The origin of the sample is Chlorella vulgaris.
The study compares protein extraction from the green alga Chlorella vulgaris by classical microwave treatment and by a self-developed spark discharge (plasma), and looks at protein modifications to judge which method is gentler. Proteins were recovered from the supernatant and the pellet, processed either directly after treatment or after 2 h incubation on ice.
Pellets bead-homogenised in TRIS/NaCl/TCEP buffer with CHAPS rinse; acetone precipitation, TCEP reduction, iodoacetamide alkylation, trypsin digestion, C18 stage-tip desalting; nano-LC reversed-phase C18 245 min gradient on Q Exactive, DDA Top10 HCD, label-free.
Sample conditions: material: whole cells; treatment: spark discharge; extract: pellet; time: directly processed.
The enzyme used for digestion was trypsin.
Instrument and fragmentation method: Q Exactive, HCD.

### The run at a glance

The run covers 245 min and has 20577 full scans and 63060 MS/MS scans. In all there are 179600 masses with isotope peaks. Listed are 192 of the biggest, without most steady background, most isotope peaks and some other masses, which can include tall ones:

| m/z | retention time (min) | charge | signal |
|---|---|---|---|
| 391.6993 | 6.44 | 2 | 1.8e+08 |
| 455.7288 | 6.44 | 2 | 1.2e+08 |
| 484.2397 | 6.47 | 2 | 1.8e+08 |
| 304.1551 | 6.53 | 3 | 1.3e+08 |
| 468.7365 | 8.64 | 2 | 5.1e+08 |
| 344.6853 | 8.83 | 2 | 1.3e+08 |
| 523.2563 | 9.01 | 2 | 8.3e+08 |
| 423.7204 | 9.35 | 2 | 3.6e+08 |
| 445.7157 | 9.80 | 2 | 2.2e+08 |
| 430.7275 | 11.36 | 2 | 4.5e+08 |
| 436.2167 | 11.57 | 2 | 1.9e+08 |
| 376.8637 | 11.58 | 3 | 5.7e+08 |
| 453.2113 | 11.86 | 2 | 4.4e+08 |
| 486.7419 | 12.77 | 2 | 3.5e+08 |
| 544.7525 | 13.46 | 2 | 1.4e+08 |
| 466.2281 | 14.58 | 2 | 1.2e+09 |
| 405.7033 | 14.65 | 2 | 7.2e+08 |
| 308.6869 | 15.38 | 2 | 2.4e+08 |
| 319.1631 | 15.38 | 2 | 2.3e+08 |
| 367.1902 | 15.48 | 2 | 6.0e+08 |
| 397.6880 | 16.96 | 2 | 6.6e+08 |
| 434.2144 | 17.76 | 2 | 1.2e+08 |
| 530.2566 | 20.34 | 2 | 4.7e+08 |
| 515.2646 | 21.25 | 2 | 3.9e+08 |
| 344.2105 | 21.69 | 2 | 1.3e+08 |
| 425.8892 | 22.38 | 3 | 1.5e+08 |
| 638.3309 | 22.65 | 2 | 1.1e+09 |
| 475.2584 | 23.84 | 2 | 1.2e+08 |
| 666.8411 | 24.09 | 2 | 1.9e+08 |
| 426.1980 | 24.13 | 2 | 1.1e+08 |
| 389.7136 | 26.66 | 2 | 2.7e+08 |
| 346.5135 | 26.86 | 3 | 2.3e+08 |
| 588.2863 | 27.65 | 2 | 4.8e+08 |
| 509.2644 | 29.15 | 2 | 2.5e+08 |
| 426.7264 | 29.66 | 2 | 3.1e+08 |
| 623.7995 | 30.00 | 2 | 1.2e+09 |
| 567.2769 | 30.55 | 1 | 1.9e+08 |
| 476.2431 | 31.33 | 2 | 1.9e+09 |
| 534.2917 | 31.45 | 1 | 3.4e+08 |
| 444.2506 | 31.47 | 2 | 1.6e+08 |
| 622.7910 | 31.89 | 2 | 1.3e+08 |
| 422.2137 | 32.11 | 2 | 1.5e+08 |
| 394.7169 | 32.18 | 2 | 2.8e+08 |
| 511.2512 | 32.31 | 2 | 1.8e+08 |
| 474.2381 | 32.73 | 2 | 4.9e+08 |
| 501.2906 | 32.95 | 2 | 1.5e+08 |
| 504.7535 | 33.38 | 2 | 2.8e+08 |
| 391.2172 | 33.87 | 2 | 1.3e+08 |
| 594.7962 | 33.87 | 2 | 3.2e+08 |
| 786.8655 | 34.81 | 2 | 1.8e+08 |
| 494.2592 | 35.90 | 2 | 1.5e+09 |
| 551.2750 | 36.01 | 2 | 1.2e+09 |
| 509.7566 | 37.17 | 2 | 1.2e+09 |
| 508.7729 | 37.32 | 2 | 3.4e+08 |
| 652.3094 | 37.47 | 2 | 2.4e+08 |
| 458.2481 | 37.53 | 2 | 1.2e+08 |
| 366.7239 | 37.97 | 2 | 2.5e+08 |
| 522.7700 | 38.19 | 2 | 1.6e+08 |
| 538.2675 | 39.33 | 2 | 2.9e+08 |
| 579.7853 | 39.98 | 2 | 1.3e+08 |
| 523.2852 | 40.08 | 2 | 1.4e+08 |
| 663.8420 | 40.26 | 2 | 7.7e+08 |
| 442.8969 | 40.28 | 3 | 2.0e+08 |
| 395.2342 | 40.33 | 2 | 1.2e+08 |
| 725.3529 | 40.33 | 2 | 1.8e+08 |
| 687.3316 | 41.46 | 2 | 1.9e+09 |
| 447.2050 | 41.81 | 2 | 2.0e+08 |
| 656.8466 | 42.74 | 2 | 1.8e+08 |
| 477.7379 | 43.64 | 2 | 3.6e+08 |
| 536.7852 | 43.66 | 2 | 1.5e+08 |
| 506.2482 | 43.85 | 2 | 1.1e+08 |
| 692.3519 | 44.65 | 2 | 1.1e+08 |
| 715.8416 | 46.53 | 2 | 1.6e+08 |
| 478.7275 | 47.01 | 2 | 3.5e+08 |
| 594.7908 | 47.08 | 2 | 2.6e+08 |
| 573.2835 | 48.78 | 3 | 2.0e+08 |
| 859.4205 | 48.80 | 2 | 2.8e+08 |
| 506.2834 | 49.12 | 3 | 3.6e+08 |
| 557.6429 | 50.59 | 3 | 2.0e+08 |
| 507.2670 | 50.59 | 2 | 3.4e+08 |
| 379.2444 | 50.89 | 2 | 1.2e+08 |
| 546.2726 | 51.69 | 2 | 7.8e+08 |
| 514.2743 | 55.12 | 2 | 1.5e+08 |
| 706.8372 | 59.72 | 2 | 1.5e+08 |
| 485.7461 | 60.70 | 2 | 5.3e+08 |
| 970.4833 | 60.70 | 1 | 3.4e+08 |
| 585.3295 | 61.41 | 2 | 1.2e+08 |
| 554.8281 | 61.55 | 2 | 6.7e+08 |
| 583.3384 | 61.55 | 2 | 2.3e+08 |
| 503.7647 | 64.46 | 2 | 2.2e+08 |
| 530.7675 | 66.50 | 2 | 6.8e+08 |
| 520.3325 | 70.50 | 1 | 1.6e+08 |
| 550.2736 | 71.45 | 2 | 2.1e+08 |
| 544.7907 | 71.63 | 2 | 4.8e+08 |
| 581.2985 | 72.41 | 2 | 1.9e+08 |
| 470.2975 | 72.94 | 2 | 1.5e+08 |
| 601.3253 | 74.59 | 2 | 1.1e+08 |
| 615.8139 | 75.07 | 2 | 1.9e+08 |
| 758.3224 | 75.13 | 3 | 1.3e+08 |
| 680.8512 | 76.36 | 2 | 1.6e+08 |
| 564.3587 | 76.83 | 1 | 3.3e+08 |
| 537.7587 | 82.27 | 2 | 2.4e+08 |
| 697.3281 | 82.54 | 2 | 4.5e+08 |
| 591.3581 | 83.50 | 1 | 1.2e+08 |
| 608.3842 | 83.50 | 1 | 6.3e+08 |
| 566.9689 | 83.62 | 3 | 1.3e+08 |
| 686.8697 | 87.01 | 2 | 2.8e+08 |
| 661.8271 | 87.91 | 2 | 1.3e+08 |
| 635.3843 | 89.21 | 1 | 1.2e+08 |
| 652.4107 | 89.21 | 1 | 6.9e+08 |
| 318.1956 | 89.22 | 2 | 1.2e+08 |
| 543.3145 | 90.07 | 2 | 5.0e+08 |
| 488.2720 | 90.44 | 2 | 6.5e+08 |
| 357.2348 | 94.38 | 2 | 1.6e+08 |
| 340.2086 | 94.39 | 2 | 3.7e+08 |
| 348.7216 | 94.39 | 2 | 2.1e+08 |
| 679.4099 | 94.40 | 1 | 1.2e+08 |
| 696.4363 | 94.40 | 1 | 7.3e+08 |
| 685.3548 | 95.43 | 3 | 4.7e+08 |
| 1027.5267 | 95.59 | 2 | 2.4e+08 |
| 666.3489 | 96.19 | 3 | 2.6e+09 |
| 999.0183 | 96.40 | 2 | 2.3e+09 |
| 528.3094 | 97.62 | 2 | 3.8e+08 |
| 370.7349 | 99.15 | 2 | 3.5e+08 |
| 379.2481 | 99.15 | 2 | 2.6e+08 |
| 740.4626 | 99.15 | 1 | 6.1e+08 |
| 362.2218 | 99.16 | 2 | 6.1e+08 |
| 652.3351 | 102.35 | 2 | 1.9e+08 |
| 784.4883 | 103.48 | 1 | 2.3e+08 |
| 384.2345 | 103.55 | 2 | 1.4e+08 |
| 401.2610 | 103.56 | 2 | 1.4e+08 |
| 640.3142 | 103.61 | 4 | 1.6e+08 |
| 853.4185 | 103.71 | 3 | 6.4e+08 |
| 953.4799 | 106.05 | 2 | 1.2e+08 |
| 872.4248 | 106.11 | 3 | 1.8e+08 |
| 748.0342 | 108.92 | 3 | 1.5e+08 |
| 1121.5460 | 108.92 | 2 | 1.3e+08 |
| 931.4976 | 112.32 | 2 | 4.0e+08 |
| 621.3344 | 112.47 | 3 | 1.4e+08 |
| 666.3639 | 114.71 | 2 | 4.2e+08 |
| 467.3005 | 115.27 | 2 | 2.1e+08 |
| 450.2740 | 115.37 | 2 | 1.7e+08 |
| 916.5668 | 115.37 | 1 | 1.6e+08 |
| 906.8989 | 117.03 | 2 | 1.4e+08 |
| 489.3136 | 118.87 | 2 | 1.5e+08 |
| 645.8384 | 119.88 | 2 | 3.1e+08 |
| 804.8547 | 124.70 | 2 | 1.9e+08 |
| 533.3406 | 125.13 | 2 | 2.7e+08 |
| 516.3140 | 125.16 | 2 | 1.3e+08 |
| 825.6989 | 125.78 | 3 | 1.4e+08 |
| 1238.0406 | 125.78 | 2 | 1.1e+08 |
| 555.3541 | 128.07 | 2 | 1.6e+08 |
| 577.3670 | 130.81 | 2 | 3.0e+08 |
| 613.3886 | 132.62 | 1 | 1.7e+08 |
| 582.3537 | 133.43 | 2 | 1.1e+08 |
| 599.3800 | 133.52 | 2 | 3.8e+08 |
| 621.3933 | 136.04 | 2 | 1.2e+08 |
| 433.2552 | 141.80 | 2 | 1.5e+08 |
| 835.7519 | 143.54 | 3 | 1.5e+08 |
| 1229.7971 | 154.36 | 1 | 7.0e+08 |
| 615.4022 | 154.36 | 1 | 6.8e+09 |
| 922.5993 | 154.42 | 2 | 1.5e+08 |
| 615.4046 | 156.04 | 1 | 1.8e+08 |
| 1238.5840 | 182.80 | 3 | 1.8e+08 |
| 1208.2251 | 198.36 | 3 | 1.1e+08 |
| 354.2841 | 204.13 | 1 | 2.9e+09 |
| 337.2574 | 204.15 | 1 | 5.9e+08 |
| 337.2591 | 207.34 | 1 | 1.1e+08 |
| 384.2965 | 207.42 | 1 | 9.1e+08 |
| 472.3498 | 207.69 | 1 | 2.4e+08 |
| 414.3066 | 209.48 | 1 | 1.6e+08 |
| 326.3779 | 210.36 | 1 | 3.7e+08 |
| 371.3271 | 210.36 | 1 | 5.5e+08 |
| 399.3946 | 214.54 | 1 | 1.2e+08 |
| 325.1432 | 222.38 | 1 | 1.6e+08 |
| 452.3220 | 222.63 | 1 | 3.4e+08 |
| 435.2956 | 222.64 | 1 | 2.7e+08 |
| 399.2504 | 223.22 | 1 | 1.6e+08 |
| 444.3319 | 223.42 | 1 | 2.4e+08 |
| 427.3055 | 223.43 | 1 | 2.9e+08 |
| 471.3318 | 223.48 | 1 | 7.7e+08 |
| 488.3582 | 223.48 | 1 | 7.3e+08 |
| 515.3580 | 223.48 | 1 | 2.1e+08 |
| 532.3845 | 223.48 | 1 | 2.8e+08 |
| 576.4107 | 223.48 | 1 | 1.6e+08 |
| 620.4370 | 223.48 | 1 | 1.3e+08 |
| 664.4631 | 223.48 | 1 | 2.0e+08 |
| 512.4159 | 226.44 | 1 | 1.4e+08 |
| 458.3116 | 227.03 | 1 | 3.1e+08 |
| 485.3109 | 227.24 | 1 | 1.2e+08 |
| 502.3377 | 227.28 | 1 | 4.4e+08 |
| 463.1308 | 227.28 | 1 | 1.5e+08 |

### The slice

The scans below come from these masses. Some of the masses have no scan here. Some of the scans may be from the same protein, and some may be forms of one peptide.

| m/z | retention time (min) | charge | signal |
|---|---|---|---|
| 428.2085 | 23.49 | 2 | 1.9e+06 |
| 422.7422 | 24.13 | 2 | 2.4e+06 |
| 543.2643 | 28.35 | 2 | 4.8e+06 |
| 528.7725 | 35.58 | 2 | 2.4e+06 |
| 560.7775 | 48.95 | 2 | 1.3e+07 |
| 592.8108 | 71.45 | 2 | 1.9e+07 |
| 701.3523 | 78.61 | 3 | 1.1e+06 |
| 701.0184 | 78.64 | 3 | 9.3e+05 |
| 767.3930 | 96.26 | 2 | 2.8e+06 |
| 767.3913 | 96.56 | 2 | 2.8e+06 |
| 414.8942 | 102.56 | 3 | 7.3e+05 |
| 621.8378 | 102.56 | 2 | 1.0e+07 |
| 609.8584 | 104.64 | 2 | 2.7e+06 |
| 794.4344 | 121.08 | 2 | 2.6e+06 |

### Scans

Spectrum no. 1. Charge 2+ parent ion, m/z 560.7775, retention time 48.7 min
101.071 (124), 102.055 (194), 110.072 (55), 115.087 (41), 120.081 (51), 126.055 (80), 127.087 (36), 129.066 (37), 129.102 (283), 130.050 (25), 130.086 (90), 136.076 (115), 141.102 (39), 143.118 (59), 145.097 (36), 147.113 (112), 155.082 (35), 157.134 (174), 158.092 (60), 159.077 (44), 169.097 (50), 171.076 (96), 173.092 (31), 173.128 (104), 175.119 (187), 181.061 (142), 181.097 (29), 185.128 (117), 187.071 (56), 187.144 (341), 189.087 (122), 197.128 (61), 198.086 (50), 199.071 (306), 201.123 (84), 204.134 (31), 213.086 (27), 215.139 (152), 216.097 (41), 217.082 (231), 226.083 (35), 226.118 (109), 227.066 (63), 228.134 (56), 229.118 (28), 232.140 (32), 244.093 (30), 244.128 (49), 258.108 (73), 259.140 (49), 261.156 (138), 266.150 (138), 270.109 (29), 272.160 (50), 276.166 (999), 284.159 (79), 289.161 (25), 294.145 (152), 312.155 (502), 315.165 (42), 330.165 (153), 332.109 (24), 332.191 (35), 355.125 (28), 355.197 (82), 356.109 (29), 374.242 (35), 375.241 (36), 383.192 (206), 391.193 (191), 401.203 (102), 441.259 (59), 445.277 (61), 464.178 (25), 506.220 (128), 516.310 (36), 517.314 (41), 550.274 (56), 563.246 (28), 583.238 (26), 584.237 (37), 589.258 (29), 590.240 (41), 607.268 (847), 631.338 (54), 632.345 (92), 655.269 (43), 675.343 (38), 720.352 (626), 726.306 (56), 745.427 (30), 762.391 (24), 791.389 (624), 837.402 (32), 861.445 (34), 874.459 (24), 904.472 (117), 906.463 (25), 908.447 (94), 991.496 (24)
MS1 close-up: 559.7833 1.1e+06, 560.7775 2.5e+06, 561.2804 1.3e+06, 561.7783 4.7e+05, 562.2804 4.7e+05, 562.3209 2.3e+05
Plausible peptides:
* ESLAITDDTR: 0.99
Protein: Phosphoglycerate kinase (D9Q98_003225, A0A9D4TS37)
Matched peaks: 102.055 a1, 157.134 int. LA-28, 158.092 y1-17, 173.128 int. SL-28, 175.119 y1, 185.128 int. LA, 187.144 int. IT-28, 189.087 a2, 197.128 int. IT-18, 199.071 b2-18, 201.123 int. SL, 215.139 int. IT, 217.082 b2, 259.140 y2-17, 272.160 int. SLA, 276.166 y2, 312.155 b3-18, 330.165 b3, 332.109 int. TDD, 383.192 b4-18, 391.193 y3, 401.203 b4, 506.220 y4, 589.258 y5-18, 590.240 y5-17, 607.268 y5, 720.352 y6, 791.389 y7, 904.472 y8, 991.496 y9

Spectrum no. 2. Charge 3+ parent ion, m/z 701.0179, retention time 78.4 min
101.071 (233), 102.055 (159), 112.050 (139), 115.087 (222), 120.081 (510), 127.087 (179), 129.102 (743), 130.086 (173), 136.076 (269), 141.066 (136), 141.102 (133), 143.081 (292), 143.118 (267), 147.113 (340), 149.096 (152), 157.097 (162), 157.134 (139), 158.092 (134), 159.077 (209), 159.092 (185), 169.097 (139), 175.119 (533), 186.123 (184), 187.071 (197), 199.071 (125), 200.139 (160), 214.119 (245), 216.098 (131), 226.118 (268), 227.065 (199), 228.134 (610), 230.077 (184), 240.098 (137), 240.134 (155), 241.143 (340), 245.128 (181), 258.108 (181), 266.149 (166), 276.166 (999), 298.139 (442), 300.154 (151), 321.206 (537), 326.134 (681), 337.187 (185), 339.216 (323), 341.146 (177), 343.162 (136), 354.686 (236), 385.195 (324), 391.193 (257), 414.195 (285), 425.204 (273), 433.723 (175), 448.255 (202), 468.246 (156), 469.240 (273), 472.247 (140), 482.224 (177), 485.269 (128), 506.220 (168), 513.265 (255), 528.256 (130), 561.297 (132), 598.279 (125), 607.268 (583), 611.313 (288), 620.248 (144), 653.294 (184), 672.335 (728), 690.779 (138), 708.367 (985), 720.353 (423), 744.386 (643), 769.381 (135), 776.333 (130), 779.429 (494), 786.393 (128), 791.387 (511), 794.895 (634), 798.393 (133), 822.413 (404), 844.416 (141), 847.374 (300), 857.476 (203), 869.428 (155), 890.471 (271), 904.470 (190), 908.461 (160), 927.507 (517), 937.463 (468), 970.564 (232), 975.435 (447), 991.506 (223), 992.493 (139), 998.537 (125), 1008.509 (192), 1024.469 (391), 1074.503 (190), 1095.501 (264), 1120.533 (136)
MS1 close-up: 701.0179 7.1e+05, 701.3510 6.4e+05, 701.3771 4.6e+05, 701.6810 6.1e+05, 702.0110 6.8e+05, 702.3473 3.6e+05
Compared with scan 1, the neutral mass is about 980.49 Da heavier. The peaks in common include that scan's y2, y3, y4, y5, y6, y7, y8 and y9.
Plausible peptides:
* ADLNVPQDKESLAITDDTR: 0.99
Protein: Phosphoglycerate kinase (D9Q98_003225, A0A9D4TS37)
Matched peaks: 101.071 imm Q, 102.055 imm E, 158.092 y1-17, 159.077 a2, 175.119 y1, 187.071 b2, 276.166 y2, 300.154 b3, 341.146 int. PQD, 343.162 int. DLN, 391.193 y3, 414.195 b4, 469.240 int. PQDK, 485.269 a5, 506.220 y4, 513.265 b5, 598.279 int. PQDKE, 607.268 y5, 720.353 y6, 791.387 y7, 794.895 y14(2+), 844.416 y15(2+), 904.470 y8, 991.506 y9, 1120.533 y10

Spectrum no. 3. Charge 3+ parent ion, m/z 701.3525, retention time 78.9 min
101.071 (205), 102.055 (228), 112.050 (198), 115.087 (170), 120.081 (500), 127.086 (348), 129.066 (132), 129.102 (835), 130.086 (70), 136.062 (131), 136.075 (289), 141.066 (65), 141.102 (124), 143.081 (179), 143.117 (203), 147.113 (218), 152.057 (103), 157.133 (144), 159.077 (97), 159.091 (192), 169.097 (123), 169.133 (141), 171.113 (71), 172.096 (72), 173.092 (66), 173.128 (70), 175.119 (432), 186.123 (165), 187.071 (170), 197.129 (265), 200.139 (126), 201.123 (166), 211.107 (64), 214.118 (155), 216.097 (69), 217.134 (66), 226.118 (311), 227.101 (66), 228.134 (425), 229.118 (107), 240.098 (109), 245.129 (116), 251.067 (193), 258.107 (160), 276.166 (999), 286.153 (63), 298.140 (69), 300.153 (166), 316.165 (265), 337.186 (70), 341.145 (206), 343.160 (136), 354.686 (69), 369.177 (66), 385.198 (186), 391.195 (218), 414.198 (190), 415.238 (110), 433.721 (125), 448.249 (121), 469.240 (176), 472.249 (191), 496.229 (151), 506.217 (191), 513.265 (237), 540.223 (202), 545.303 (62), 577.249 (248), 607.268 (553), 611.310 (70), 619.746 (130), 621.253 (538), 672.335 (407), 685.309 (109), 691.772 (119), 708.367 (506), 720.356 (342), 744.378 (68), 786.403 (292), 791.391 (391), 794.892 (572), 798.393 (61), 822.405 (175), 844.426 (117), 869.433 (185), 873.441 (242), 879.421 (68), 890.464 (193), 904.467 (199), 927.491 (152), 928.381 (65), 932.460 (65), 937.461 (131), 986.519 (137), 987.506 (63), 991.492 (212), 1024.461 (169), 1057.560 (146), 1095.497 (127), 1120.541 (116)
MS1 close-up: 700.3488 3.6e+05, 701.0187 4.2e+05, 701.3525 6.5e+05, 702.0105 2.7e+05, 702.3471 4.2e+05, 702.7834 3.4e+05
Plausible peptides:
* ADLNVPQDKESLAITDDTR selected as M+1: 0.99
Protein: Phosphoglycerate kinase (D9Q98_003225, A0A9D4TS37)
Matched peaks: 101.071 imm Q, 102.055 imm E, 159.077 a2, 175.119 y1, 187.071 b2, 276.166 y2, 300.153 b3, 341.145 int. PQD, 343.160 int. DLN, 391.195 y3, 414.198 b4, 469.240 int. PQDK, 506.217 y4, 513.265 b5, 607.268 y5, 685.309 int. PQDKES, 720.356 y6, 791.391 y7, 794.892 y14(2+), 844.426 y15(2+), 904.467 y8, 991.492 y9, 1120.541 y10

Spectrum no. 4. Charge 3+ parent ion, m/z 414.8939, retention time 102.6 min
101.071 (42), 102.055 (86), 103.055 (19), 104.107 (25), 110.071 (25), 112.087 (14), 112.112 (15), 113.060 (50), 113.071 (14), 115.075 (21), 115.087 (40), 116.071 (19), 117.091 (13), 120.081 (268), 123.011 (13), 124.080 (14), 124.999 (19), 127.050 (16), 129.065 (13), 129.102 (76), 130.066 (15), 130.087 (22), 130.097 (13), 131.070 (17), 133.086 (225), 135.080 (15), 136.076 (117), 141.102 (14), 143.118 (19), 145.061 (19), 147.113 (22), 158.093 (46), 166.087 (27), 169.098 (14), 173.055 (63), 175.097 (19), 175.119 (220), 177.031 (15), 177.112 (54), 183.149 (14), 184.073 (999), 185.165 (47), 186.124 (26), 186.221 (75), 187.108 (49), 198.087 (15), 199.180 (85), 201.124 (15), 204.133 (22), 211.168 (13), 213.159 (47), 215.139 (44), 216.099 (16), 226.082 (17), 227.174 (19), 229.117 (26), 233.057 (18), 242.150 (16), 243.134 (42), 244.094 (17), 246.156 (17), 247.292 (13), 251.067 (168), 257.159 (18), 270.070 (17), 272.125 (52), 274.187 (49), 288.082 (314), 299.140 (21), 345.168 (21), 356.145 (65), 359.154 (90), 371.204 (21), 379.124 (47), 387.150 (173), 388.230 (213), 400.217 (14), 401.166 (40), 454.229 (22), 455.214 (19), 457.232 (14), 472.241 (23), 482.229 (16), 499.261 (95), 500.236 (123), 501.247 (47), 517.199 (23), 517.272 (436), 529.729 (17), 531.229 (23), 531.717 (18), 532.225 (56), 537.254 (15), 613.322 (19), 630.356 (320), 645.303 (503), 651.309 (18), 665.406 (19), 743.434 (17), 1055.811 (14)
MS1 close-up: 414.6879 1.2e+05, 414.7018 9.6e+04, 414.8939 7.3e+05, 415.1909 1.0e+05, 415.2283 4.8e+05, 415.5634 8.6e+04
Plausible peptides:
* DGDVLLLENVR: 0.99
Protein: Phosphoglycerate kinase (D9Q98_003225, A0A9D4TS37)
Matched peaks: 102.055 imm E, 112.087 imm R-17, 145.061 a2, 158.093 y1-17, 173.055 b2, 175.119 y1, 257.159 y2-17, 270.070 b3-18, 272.125 int. GDV, 274.187 y2, 288.082 b3, 359.154 a4, 371.204 y3-17, 387.150 b4, 388.230 y3, 472.241 a5, 482.229 b5-18, 499.261 y4-18, 500.236 b5, 517.272 y4, 613.322 b6, 630.356 y5, 743.434 y6

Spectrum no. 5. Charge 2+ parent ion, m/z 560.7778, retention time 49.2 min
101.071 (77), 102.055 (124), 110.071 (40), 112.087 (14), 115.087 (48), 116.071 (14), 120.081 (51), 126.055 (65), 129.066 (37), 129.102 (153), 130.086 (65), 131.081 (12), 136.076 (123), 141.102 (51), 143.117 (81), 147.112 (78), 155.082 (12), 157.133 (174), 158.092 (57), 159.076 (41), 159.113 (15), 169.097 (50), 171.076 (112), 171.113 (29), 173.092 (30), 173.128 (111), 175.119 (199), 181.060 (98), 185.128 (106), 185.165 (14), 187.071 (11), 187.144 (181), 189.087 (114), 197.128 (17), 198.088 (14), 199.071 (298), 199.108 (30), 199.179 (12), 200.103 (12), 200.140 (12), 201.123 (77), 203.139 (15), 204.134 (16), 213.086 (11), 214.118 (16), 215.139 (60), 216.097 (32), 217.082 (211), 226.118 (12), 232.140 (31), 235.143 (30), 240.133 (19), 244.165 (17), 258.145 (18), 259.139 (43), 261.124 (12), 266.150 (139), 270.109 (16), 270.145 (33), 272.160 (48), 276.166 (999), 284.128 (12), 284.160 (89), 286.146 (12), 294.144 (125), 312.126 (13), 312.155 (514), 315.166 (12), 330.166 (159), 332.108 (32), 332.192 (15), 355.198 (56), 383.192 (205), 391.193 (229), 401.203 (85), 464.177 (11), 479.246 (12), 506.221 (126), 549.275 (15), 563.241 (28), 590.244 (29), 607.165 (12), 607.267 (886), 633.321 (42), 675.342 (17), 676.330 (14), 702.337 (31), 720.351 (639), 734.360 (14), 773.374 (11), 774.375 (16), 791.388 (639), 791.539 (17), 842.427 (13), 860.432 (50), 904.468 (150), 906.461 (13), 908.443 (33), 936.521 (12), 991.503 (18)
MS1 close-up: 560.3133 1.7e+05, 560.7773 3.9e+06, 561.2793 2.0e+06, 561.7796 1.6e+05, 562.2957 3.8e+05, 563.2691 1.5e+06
The same precursor as scan 1. The peaks in common include scan 1's y2, y3, y4, y5, y6, y7, y8 and y9.
Plausible peptides:
* ESLAITDDTR: 0.99
Protein: Phosphoglycerate kinase (D9Q98_003225, A0A9D4TS37)
Matched peaks: 102.055 a1, 112.087 imm R-17, 157.133 int. LA-28, 158.092 y1-17, 173.128 int. SL-28, 175.119 y1, 185.128 int. LA, 187.144 int. IT-28, 189.087 a2, 197.128 int. IT-18, 199.071 b2-18, 201.123 int. SL, 215.139 int. IT, 217.082 b2, 259.139 y2-17, 272.160 int. SLA, 276.166 y2, 312.155 b3-18, 330.166 b3, 332.108 int. TDD, 383.192 b4-18, 391.193 y3, 401.203 b4, 506.221 y4, 590.244 y5-17, 607.267 y5, 702.337 y6-18, 720.351 y6, 773.374 y7-18, 791.388 y7, 904.468 y8, 991.503 y9

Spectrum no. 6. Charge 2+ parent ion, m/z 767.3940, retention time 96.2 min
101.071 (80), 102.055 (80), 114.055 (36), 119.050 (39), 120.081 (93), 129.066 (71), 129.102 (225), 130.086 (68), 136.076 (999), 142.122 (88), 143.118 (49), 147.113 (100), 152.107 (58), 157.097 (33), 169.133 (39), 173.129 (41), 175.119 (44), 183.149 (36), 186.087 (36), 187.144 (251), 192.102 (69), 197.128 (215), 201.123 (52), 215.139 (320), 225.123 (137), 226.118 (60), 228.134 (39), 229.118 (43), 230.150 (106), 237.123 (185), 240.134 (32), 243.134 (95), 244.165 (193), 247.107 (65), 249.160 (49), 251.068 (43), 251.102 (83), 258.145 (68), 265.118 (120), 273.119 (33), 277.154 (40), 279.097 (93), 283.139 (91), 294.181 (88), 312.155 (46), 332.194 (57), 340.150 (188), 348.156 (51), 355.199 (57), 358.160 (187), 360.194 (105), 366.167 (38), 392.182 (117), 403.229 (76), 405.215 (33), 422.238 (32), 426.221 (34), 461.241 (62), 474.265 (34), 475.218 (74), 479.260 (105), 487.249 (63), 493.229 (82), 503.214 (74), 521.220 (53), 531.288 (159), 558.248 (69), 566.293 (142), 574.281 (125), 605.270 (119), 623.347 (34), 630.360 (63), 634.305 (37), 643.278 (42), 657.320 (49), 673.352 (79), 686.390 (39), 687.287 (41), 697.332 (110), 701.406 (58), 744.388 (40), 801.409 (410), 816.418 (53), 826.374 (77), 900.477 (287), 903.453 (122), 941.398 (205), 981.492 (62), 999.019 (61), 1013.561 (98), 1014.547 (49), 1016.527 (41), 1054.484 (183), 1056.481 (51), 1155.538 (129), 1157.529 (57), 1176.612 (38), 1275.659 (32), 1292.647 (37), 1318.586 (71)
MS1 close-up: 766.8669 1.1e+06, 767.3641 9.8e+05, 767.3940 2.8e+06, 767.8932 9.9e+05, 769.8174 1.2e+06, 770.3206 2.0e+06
Plausible peptides:
* ELDYLVGAVSNEPK: 0.99
Protein: Phosphoglycerate kinase (D9Q98_003225, A0A9D4TS37)
Matched peaks: 102.055 a1, 129.102 y1-18, 130.086 y1-17, 136.076 imm Y, 147.113 y1, 215.139 a2, 225.123 b2-18, 228.134 int. VGA, 240.134 int. AVS-18, 243.134 b2, 244.165 y2, 258.145 int. AVS, 340.150 b3-18, 355.199 y3-18, 358.160 b3, 392.182 int. LDY, 487.249 y4, 493.229 a4, 503.214 b4-18, 521.220 b4, 574.281 y5, 634.305 b5, 673.352 y6, 744.388 y7, 801.409 y8, 900.477 y9, 1013.561 y10
Probable second peptide in the scan: LTYTLDEMSGQFK (2+), giving 294.181 y2, 422.238 y3, 479.260 y4, 566.293 y5, 697.332 y6, 826.374 y7, 941.398 y8, 1054.484 y9, 1155.538 y10

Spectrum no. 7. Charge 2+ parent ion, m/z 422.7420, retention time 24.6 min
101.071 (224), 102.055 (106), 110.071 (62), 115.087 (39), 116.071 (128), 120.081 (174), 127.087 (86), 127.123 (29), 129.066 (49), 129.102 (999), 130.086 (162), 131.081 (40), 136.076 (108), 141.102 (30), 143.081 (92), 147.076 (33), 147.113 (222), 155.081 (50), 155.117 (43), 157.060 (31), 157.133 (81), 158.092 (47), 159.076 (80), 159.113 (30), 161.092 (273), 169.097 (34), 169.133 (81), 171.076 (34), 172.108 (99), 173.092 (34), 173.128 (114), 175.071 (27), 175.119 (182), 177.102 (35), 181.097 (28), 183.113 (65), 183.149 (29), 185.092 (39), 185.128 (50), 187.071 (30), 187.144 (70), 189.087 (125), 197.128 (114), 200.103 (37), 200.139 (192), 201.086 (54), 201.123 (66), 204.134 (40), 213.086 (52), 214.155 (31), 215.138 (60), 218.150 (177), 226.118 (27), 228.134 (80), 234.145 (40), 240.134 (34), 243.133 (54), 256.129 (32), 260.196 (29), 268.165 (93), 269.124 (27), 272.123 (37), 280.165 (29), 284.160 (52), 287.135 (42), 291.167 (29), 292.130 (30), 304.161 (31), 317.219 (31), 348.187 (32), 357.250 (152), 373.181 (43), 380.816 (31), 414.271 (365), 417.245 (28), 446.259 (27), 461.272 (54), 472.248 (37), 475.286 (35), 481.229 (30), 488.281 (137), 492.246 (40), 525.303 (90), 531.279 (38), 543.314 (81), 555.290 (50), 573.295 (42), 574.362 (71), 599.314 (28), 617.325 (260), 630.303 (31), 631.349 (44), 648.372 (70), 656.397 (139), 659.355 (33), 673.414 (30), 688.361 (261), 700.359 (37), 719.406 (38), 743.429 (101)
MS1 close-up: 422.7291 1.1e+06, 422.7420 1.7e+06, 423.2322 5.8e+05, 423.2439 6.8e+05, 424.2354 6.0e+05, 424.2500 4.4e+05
Plausible peptides:
* TSLEPVAK: 0.99
Protein: Phosphoglycerate kinase (D9Q98_003225, A0A9D4TS37)
Matched peaks: 102.055 imm E, 129.102 y1-18, 130.086 y1-17, 147.113 y1, 161.092 a2, 171.076 b2-18, 189.087 b2, 200.139 y2-18, 201.123 y2-17, 218.150 y2, 268.165 int. PVA, 284.160 b3-18, 317.219 y3, 414.271 y4, 525.303 y5-18, 543.314 y5, 656.397 y6, 743.429 y7

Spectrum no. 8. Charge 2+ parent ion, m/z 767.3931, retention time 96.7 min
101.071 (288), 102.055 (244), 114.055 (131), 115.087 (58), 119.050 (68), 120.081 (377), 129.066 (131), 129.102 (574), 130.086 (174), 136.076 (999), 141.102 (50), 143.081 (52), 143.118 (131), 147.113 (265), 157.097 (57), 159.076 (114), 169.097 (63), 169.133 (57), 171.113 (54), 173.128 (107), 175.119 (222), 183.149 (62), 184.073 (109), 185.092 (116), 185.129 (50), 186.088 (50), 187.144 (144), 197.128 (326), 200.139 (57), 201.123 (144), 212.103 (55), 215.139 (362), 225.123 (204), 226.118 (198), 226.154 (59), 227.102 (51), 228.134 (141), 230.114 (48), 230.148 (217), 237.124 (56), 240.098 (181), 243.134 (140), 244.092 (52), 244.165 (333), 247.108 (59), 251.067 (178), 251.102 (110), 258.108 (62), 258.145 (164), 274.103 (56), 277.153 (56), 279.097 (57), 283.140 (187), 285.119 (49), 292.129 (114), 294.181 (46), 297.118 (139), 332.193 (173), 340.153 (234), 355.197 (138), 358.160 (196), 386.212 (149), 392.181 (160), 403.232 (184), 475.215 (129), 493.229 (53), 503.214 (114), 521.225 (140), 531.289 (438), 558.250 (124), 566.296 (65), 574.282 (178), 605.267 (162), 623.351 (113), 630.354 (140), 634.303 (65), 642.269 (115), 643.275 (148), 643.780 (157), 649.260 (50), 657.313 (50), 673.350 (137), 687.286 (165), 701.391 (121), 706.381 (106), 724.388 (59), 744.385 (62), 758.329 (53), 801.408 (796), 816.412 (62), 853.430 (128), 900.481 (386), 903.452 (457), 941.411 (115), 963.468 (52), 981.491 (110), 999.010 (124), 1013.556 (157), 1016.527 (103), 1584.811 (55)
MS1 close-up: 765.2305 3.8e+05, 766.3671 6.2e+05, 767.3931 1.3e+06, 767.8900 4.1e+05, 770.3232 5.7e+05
Same precursor as scan 6. Recurring here: scan 6's y1, y2, y5, y6, y7, y8, y9 and y10.
Plausible peptides:
* ELDYLVGAVSNEPK: 0.99
Protein: Phosphoglycerate kinase (D9Q98_003225, A0A9D4TS37)
Matched peaks: 102.055 a1, 129.102 y1-18, 130.086 y1-17, 136.076 imm Y, 147.113 y1, 215.139 a2, 225.123 b2-18, 226.154 y2-18, 228.134 int. VGA, 243.134 b2, 244.165 y2, 258.145 int. AVS, 340.153 b3-18, 355.197 y3-18, 358.160 b3, 392.181 int. LDY, 493.229 a4, 503.214 b4-18, 521.225 b4, 574.282 y5, 634.303 b5, 673.350 y6, 744.385 y7, 801.408 y8, 900.481 y9, 1013.556 y10

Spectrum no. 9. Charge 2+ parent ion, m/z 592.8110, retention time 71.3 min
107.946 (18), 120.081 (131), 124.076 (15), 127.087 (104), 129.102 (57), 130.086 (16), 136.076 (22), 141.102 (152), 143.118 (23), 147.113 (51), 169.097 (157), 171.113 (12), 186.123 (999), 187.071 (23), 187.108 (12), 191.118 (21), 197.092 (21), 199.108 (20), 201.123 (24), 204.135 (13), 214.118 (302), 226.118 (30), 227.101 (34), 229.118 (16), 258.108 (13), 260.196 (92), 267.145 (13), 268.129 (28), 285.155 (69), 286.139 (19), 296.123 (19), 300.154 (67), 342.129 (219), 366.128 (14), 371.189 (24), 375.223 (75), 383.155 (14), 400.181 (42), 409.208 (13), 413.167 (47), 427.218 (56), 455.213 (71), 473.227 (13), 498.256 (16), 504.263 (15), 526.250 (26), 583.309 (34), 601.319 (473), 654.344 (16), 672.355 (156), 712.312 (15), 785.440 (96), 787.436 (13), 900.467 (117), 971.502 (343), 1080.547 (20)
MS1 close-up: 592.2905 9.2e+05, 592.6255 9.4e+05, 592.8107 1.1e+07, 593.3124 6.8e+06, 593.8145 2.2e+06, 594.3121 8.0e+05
Plausible peptides:
* NVADLAPEDLK: 0.99
Protein: Phosphoglycerate kinase (D9Q98_003225, A0A9D4TS37)
Matched peaks: 129.102 y1-18, 130.086 y1-17, 141.102 int. AP-28, 143.118 int. VA-28, 147.113 y1, 169.097 int. AP, 171.113 int. VA, 186.123 a2, 187.071 int. AD, 197.092 b2-17, 199.108 int. PE-28, 201.123 int. DL-28, 214.118 b2, 227.101 int. PE, 229.118 int. DL, 260.196 y2, 267.145 b3-18, 268.129 b3-17, 285.155 b3, 286.139 int. VAD, 300.154 int. ADL, 342.129 int. PED, 371.189 int. ADLA, 375.223 y3, 383.155 b4-17, 400.181 b4, 413.167 int. APED, 455.213 int. PEDL, 504.263 y4, 583.309 y5-18, 601.319 y5, 654.344 y6-18, 672.355 y6, 785.440 y7, 900.467 y8, 971.502 y9

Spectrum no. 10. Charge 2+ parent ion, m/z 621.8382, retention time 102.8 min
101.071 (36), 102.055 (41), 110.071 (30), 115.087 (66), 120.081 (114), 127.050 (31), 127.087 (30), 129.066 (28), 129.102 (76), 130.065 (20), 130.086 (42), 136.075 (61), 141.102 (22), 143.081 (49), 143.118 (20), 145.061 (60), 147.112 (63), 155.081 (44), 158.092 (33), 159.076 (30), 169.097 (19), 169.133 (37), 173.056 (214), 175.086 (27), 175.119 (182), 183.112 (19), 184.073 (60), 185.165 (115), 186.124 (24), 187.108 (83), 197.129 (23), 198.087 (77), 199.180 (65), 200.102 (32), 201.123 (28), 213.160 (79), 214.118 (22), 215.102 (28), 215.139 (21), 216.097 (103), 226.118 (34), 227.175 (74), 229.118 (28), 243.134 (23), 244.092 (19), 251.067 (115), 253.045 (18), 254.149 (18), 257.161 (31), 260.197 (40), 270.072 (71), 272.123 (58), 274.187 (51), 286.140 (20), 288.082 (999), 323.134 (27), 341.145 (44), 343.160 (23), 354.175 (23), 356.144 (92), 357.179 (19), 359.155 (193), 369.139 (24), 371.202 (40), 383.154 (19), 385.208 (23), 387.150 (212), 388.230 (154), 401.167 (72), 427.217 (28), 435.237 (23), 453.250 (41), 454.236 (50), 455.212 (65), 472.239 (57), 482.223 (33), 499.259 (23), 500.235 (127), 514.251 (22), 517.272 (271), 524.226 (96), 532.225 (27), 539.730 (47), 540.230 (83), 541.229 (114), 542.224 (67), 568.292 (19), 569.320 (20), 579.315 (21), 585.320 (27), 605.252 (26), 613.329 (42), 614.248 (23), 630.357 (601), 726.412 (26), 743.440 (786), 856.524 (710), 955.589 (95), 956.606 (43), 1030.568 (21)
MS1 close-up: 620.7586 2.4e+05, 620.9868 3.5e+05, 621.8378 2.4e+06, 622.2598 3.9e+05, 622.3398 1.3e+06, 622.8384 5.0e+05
Same neutral mass as scan 4, at another charge and at about the same time. The peaks in common include scan 4's b4, b5, y1, y2, y3, y4, y5 and y6.
Plausible peptides:
* DGDVLLLENVR: 0.99
Protein: Phosphoglycerate kinase (D9Q98_003225, A0A9D4TS37)
Matched peaks: 102.055 imm E, 145.061 a2, 158.092 y1-17, 173.056 b2, 175.119 y1, 185.165 int. VL-28, 186.124 int. NV-28, 187.108 int. DV-28, 199.180 int. LL-28, 213.160 int. VL, 214.118 int. NV, 215.102 int. DV, 215.139 int. LE-28, 216.097 int. EN-28, 227.175 int. LL, 243.134 int. LE, 244.092 int. EN, 257.161 y2-17, 270.072 b3-18, 272.123 int. GDV, 274.187 y2, 288.082 b3, 343.160 int. ENV, 357.179 int. LEN, 359.155 a4, 369.139 b4-18, 371.202 y3-17, 385.208 int. GDVL, 387.150 b4, 388.230 y3, 472.239 a5, 482.223 b5-18, 499.259 y4-18, 500.235 b5, 517.272 y4, 630.357 y5, 743.440 y6, 856.524 y7, 955.589 y8

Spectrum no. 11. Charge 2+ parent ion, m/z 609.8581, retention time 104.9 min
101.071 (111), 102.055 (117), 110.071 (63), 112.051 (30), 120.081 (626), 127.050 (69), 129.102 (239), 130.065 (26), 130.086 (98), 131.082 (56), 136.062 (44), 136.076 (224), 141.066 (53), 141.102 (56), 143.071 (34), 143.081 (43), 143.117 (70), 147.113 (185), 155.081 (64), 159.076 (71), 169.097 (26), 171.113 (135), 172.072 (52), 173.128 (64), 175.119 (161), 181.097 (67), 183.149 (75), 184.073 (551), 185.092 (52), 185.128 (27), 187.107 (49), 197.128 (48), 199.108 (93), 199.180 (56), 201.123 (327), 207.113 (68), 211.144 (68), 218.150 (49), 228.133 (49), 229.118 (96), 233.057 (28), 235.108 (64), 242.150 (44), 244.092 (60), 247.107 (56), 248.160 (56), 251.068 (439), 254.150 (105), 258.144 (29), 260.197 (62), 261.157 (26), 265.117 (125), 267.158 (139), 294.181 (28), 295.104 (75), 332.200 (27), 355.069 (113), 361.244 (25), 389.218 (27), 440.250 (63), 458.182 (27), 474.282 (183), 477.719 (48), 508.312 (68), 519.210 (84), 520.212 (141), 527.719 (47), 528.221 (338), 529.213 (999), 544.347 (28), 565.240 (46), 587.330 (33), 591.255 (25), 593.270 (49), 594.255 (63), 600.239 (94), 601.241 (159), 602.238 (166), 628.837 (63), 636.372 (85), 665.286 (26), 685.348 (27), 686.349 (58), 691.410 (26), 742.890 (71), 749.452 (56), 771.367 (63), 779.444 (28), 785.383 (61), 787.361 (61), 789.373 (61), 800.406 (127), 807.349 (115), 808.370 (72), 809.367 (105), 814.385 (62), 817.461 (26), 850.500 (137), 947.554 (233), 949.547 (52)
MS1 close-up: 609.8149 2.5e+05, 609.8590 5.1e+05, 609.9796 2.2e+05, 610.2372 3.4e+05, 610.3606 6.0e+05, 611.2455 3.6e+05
Plausible peptides:
* ASLPTIQFLTK: 0.99
Protein: Phosphoglycerate kinase (D9Q98_003225, A0A9D4TS37)
Matched peaks: 101.071 imm Q, 120.081 imm F, 129.102 y1-18, 130.086 y1-17, 131.082 a2, 141.066 b2-18, 147.113 y1, 159.076 b2, 248.160 y2, 254.150 b3-18, 361.244 y3, 474.282 y8(2+), 508.312 y4, 636.372 y5, 749.452 y6, 850.500 y7, 947.554 y8

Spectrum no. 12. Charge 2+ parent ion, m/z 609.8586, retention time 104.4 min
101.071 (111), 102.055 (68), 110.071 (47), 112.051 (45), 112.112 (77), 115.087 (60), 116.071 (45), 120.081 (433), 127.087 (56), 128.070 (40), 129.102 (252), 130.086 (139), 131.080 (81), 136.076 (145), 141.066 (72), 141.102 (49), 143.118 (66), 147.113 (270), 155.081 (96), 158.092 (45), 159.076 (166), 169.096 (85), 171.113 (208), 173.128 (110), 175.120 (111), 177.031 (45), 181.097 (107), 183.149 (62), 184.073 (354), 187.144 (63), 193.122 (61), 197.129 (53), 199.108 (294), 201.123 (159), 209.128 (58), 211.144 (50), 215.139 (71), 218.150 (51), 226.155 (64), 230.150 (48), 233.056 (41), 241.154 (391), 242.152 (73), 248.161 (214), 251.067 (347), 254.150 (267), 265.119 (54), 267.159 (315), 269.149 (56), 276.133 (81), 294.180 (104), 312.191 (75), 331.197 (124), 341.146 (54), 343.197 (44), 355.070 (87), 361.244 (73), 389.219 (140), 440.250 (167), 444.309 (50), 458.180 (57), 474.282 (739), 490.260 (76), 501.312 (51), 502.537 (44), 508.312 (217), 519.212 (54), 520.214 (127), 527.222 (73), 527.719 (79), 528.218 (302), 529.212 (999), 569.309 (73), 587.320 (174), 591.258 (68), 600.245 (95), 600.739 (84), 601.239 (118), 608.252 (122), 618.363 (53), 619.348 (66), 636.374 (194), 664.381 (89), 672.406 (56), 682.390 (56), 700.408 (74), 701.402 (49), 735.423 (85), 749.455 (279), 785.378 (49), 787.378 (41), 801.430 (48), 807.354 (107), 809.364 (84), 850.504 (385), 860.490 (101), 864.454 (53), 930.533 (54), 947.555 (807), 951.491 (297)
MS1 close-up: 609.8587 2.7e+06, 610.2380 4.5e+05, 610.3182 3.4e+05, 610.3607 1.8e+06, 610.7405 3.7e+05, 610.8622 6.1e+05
The same precursor as scan 11. The peaks in common include that scan's y2, y3, y4, y5, y6, y7, y8 and y8(2+).
Plausible peptides:
* ASLPTIQFLTK: 0.99
Protein: Phosphoglycerate kinase (D9Q98_003225, A0A9D4TS37)
Matched peaks: 101.071 imm Q, 120.081 imm F, 129.102 y1-18, 130.086 y1-17, 131.080 a2, 141.066 b2-18, 147.113 y1, 159.076 b2, 230.150 y2-18, 248.161 y2, 254.150 b3-18, 294.180 int. LPT-18, 312.191 int. LPT, 343.197 int. TIQ, 361.244 y3, 389.219 int. IQF, 440.250 int. PTIQ, 474.282 y8(2+), 508.312 y4, 587.320 int. PTIQF, 618.363 y5-18, 619.348 y5-17, 636.374 y5, 749.455 y6, 850.504 y7, 930.533 y8-17, 947.555 y8

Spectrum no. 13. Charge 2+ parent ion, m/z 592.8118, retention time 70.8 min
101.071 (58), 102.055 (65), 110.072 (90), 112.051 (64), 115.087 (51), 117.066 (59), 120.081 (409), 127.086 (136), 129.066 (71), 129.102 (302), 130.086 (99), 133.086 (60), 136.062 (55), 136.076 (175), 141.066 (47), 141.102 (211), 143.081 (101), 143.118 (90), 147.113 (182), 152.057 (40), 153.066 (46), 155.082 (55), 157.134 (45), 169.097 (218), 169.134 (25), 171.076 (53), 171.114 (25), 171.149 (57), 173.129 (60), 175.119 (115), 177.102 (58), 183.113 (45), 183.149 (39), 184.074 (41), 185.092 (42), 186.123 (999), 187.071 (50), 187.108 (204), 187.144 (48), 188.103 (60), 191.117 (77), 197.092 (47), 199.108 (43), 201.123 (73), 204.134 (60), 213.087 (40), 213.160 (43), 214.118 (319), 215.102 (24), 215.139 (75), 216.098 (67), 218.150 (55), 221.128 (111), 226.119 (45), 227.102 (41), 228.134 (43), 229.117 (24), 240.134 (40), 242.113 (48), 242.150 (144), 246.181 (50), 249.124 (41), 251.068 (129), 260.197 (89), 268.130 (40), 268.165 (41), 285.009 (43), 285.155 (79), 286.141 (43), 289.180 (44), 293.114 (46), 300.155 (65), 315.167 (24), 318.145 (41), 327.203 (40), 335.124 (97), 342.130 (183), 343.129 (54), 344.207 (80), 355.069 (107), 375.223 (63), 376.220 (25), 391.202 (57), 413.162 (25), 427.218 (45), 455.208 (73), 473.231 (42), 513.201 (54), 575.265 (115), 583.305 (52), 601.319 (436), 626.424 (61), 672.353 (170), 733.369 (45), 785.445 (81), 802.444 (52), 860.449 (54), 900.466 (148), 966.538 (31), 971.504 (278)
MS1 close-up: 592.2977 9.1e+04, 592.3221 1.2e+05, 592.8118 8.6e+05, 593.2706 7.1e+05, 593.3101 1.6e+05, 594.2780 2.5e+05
Same precursor as scan 9. The peaks in common include scan 9's y1, y2, y3, y5, y6, y7, y8 and y9.
Plausible peptides:
* NVADLAPEDLK: 0.99
Protein: Phosphoglycerate kinase (D9Q98_003225, A0A9D4TS37)
Matched peaks: 102.055 imm E, 129.102 y1-18, 130.086 y1-17, 147.113 y1, 186.123 a2, 197.092 b2-17, 214.118 b2, 260.197 y2, 268.130 b3-17, 285.155 b3, 286.141 int. VAD, 300.155 int. ADL, 342.130 int. PED, 375.223 y3, 583.305 y5-18, 601.319 y5, 672.353 y6, 785.445 y7, 900.466 y8, 971.504 y9

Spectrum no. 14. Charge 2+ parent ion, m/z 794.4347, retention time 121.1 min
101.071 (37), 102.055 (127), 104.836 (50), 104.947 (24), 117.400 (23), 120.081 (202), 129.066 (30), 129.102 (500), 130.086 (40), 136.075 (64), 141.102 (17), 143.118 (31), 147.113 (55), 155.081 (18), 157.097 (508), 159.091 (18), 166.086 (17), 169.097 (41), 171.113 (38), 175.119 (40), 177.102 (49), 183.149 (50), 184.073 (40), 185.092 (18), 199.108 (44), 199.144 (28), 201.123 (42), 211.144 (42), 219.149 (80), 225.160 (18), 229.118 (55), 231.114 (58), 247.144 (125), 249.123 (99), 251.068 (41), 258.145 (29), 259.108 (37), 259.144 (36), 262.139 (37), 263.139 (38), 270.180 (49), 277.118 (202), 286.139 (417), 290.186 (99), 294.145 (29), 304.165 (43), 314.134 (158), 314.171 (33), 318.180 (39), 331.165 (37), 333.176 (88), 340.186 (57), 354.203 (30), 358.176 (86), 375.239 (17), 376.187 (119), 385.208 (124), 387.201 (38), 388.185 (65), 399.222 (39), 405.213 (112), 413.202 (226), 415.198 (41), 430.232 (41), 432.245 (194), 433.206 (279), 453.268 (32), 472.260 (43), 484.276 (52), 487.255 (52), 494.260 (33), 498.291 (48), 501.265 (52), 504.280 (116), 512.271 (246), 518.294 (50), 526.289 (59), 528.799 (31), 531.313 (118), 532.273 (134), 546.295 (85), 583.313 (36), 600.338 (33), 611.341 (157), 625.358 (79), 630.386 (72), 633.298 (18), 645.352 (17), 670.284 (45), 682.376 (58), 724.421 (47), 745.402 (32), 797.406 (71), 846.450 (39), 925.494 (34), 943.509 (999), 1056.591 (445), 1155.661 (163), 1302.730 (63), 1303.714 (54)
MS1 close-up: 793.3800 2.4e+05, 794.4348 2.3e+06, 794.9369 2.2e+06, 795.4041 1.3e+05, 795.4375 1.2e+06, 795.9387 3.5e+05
Plausible peptides:
* GVEFVLPTDVVVADK: 0.99
Protein: Phosphoglycerate kinase (D9Q98_003225, A0A9D4TS37)
Matched peaks: 102.055 imm E, 120.081 imm F, 129.102 a2, 130.086 y1-17, 143.118 int. VA-28, 147.113 y1, 157.097 b2, 171.113 int. VA, 183.149 int. LP-28, 199.108 int. PT, 199.144 int. VV, 201.123 int. VE-28, 211.144 int. LP, 219.149 int. FV-28, 229.118 int. VE, 247.144 int. FV, 249.123 int. EF-28, 258.145 a3, 259.108 int. EF-18, 262.139 y2, 270.180 int. VVA, 277.118 int. EF, 286.139 b3, 314.134 int. PTD, 314.171 int. DVV, 333.176 y3, 358.176 int. VEF-18, 376.187 int. VEF, 385.208 int. VVAD, 405.213 a4, 413.202 int. PTDV, 415.198 b4-18, 432.245 y4, 433.206 b4, 472.260 y9(2+), 504.280 a5, 512.271 int. PTDVV, 528.799 y10(2+), 531.313 y5, 532.273 b5, 611.341 int. PTDVVV, 630.386 y6, 745.402 y7, 846.450 y8, 925.494 y9-18, 943.509 y9, 1056.591 y10, 1155.661 y11, 1302.730 y12

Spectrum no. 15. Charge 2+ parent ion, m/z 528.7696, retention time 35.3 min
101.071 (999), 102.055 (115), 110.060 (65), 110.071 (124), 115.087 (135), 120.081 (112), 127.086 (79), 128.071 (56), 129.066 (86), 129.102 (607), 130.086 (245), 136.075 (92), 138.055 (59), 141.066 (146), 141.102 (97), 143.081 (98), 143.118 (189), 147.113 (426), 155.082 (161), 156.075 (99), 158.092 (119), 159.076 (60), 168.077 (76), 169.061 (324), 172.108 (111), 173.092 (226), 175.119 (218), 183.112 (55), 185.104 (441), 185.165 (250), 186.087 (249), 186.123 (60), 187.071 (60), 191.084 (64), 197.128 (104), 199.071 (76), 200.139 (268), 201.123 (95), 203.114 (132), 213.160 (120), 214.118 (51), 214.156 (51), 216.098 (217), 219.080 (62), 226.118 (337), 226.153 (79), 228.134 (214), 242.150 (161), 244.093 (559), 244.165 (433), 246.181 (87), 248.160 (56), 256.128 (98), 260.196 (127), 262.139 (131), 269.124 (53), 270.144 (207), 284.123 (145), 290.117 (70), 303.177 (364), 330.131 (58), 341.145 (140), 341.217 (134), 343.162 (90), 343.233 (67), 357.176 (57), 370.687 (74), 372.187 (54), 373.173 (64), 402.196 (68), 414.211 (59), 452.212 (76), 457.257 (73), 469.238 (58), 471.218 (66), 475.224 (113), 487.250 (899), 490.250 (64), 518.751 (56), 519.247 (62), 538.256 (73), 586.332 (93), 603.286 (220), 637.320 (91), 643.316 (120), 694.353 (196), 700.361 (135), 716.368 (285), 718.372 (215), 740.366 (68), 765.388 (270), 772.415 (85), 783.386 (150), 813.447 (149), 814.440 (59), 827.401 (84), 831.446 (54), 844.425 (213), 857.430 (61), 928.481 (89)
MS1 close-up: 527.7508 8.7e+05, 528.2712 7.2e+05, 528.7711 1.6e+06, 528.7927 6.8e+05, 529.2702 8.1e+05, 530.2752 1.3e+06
Plausible peptides:
* [+57.0215]-ADLNVPQDK: 0.90
Protein: Phosphoglycerate kinase (D9Q98_003225, A0A9D4TS37)
Matched peaks: 101.071 a1, 129.066 b1, 129.102 y1-18, 130.086 y1-17, 147.113 y1, 216.098 a2, 244.093 b2, 262.139 y2, 341.145 int. PQD, 343.162 int. DLN, 357.176 b3, 372.187 y3-18, 373.173 y3-17, 469.238 y4-18, 471.218 b4, 487.250 y4, 700.361 y6, 813.447 y7, 928.481 y8

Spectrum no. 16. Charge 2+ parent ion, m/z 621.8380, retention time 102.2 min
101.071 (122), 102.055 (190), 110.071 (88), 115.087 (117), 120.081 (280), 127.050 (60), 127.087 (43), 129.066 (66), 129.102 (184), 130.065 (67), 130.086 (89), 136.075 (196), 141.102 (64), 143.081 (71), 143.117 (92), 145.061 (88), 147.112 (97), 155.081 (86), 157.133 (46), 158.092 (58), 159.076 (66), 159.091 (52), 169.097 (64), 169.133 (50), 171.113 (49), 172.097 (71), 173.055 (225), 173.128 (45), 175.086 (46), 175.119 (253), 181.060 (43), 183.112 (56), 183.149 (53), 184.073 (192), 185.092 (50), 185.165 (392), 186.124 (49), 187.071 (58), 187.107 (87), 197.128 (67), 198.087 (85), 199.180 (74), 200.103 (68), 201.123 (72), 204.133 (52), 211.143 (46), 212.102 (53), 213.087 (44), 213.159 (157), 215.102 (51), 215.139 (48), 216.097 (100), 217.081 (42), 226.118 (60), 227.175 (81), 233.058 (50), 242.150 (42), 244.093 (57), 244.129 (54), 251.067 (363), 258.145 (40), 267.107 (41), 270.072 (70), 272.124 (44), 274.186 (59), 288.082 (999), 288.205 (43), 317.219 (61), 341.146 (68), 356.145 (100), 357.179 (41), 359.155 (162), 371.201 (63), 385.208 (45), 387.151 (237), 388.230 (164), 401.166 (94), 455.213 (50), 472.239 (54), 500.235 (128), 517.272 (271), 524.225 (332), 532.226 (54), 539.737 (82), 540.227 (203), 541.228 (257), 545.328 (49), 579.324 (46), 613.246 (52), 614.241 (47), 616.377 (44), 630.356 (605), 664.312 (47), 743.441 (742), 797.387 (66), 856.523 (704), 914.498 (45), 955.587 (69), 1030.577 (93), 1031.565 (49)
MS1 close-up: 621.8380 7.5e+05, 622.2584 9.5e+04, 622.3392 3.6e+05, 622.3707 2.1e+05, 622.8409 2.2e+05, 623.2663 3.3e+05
The same precursor as scan 10. The peaks in common include scan 10's y1, y2, y3, y4, y5, y6, y7 and y8.
Plausible peptides:
* DGDVLLLENVR: 0.99
Protein: Phosphoglycerate kinase (D9Q98_003225, A0A9D4TS37)
Matched peaks: 102.055 imm E, 145.061 a2, 158.092 y1-17, 173.055 b2, 175.119 y1, 270.072 b3-18, 272.124 int. GDV, 274.186 y2, 288.082 b3, 357.179 int. LEN, 359.155 a4, 371.201 y3-17, 385.208 int. GDVL, 387.151 b4, 388.230 y3, 472.239 a5, 500.235 b5, 517.272 y4, 630.356 y5, 743.441 y6, 856.523 y7, 955.587 y8

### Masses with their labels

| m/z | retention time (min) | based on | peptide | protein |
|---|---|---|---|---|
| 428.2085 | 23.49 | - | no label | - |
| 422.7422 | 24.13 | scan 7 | TSLEPVAK | Phosphoglycerate kinase (A0A9D4TS37) |
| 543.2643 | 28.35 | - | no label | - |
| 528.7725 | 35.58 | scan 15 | [+57.0215]-ADLNVPQDK | Phosphoglycerate kinase (A0A9D4TS37) |
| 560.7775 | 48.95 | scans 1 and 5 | ESLAITDDTR | Phosphoglycerate kinase (A0A9D4TS37) |
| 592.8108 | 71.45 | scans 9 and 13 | NVADLAPEDLK | Phosphoglycerate kinase (A0A9D4TS37) |
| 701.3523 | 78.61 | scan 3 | ADLNVPQDKESLAITDDTR selected as M+1 | Phosphoglycerate kinase (A0A9D4TS37) |
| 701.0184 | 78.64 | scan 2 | ADLNVPQDKESLAITDDTR | Phosphoglycerate kinase (A0A9D4TS37) |
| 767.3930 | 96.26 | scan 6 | ELDYLVGAVSNEPK | Phosphoglycerate kinase (A0A9D4TS37) |
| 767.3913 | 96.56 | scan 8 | ELDYLVGAVSNEPK | Phosphoglycerate kinase (A0A9D4TS37) |
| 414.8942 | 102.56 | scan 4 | DGDVLLLENVR | Phosphoglycerate kinase (A0A9D4TS37) |
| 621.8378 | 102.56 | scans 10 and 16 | DGDVLLLENVR | Phosphoglycerate kinase (A0A9D4TS37) |
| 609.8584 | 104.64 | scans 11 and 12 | ASLPTIQFLTK | Phosphoglycerate kinase (A0A9D4TS37) |
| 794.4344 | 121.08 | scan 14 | GVEFVLPTDVVVADK | Phosphoglycerate kinase (A0A9D4TS37) |

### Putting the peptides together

- Scans 1, 2, 3, 4, 5, 6, 7, 8, 9, 10, 11, 12, 13, 14, 15 and 16: 9 peptides of Phosphoglycerate kinase (D9Q98_003225, A0A9D4TS37). These scans cover residues 5-15, 23-41, 44-54, 75-82, 112-122, 179-192 and 263-277 of its 403 residues.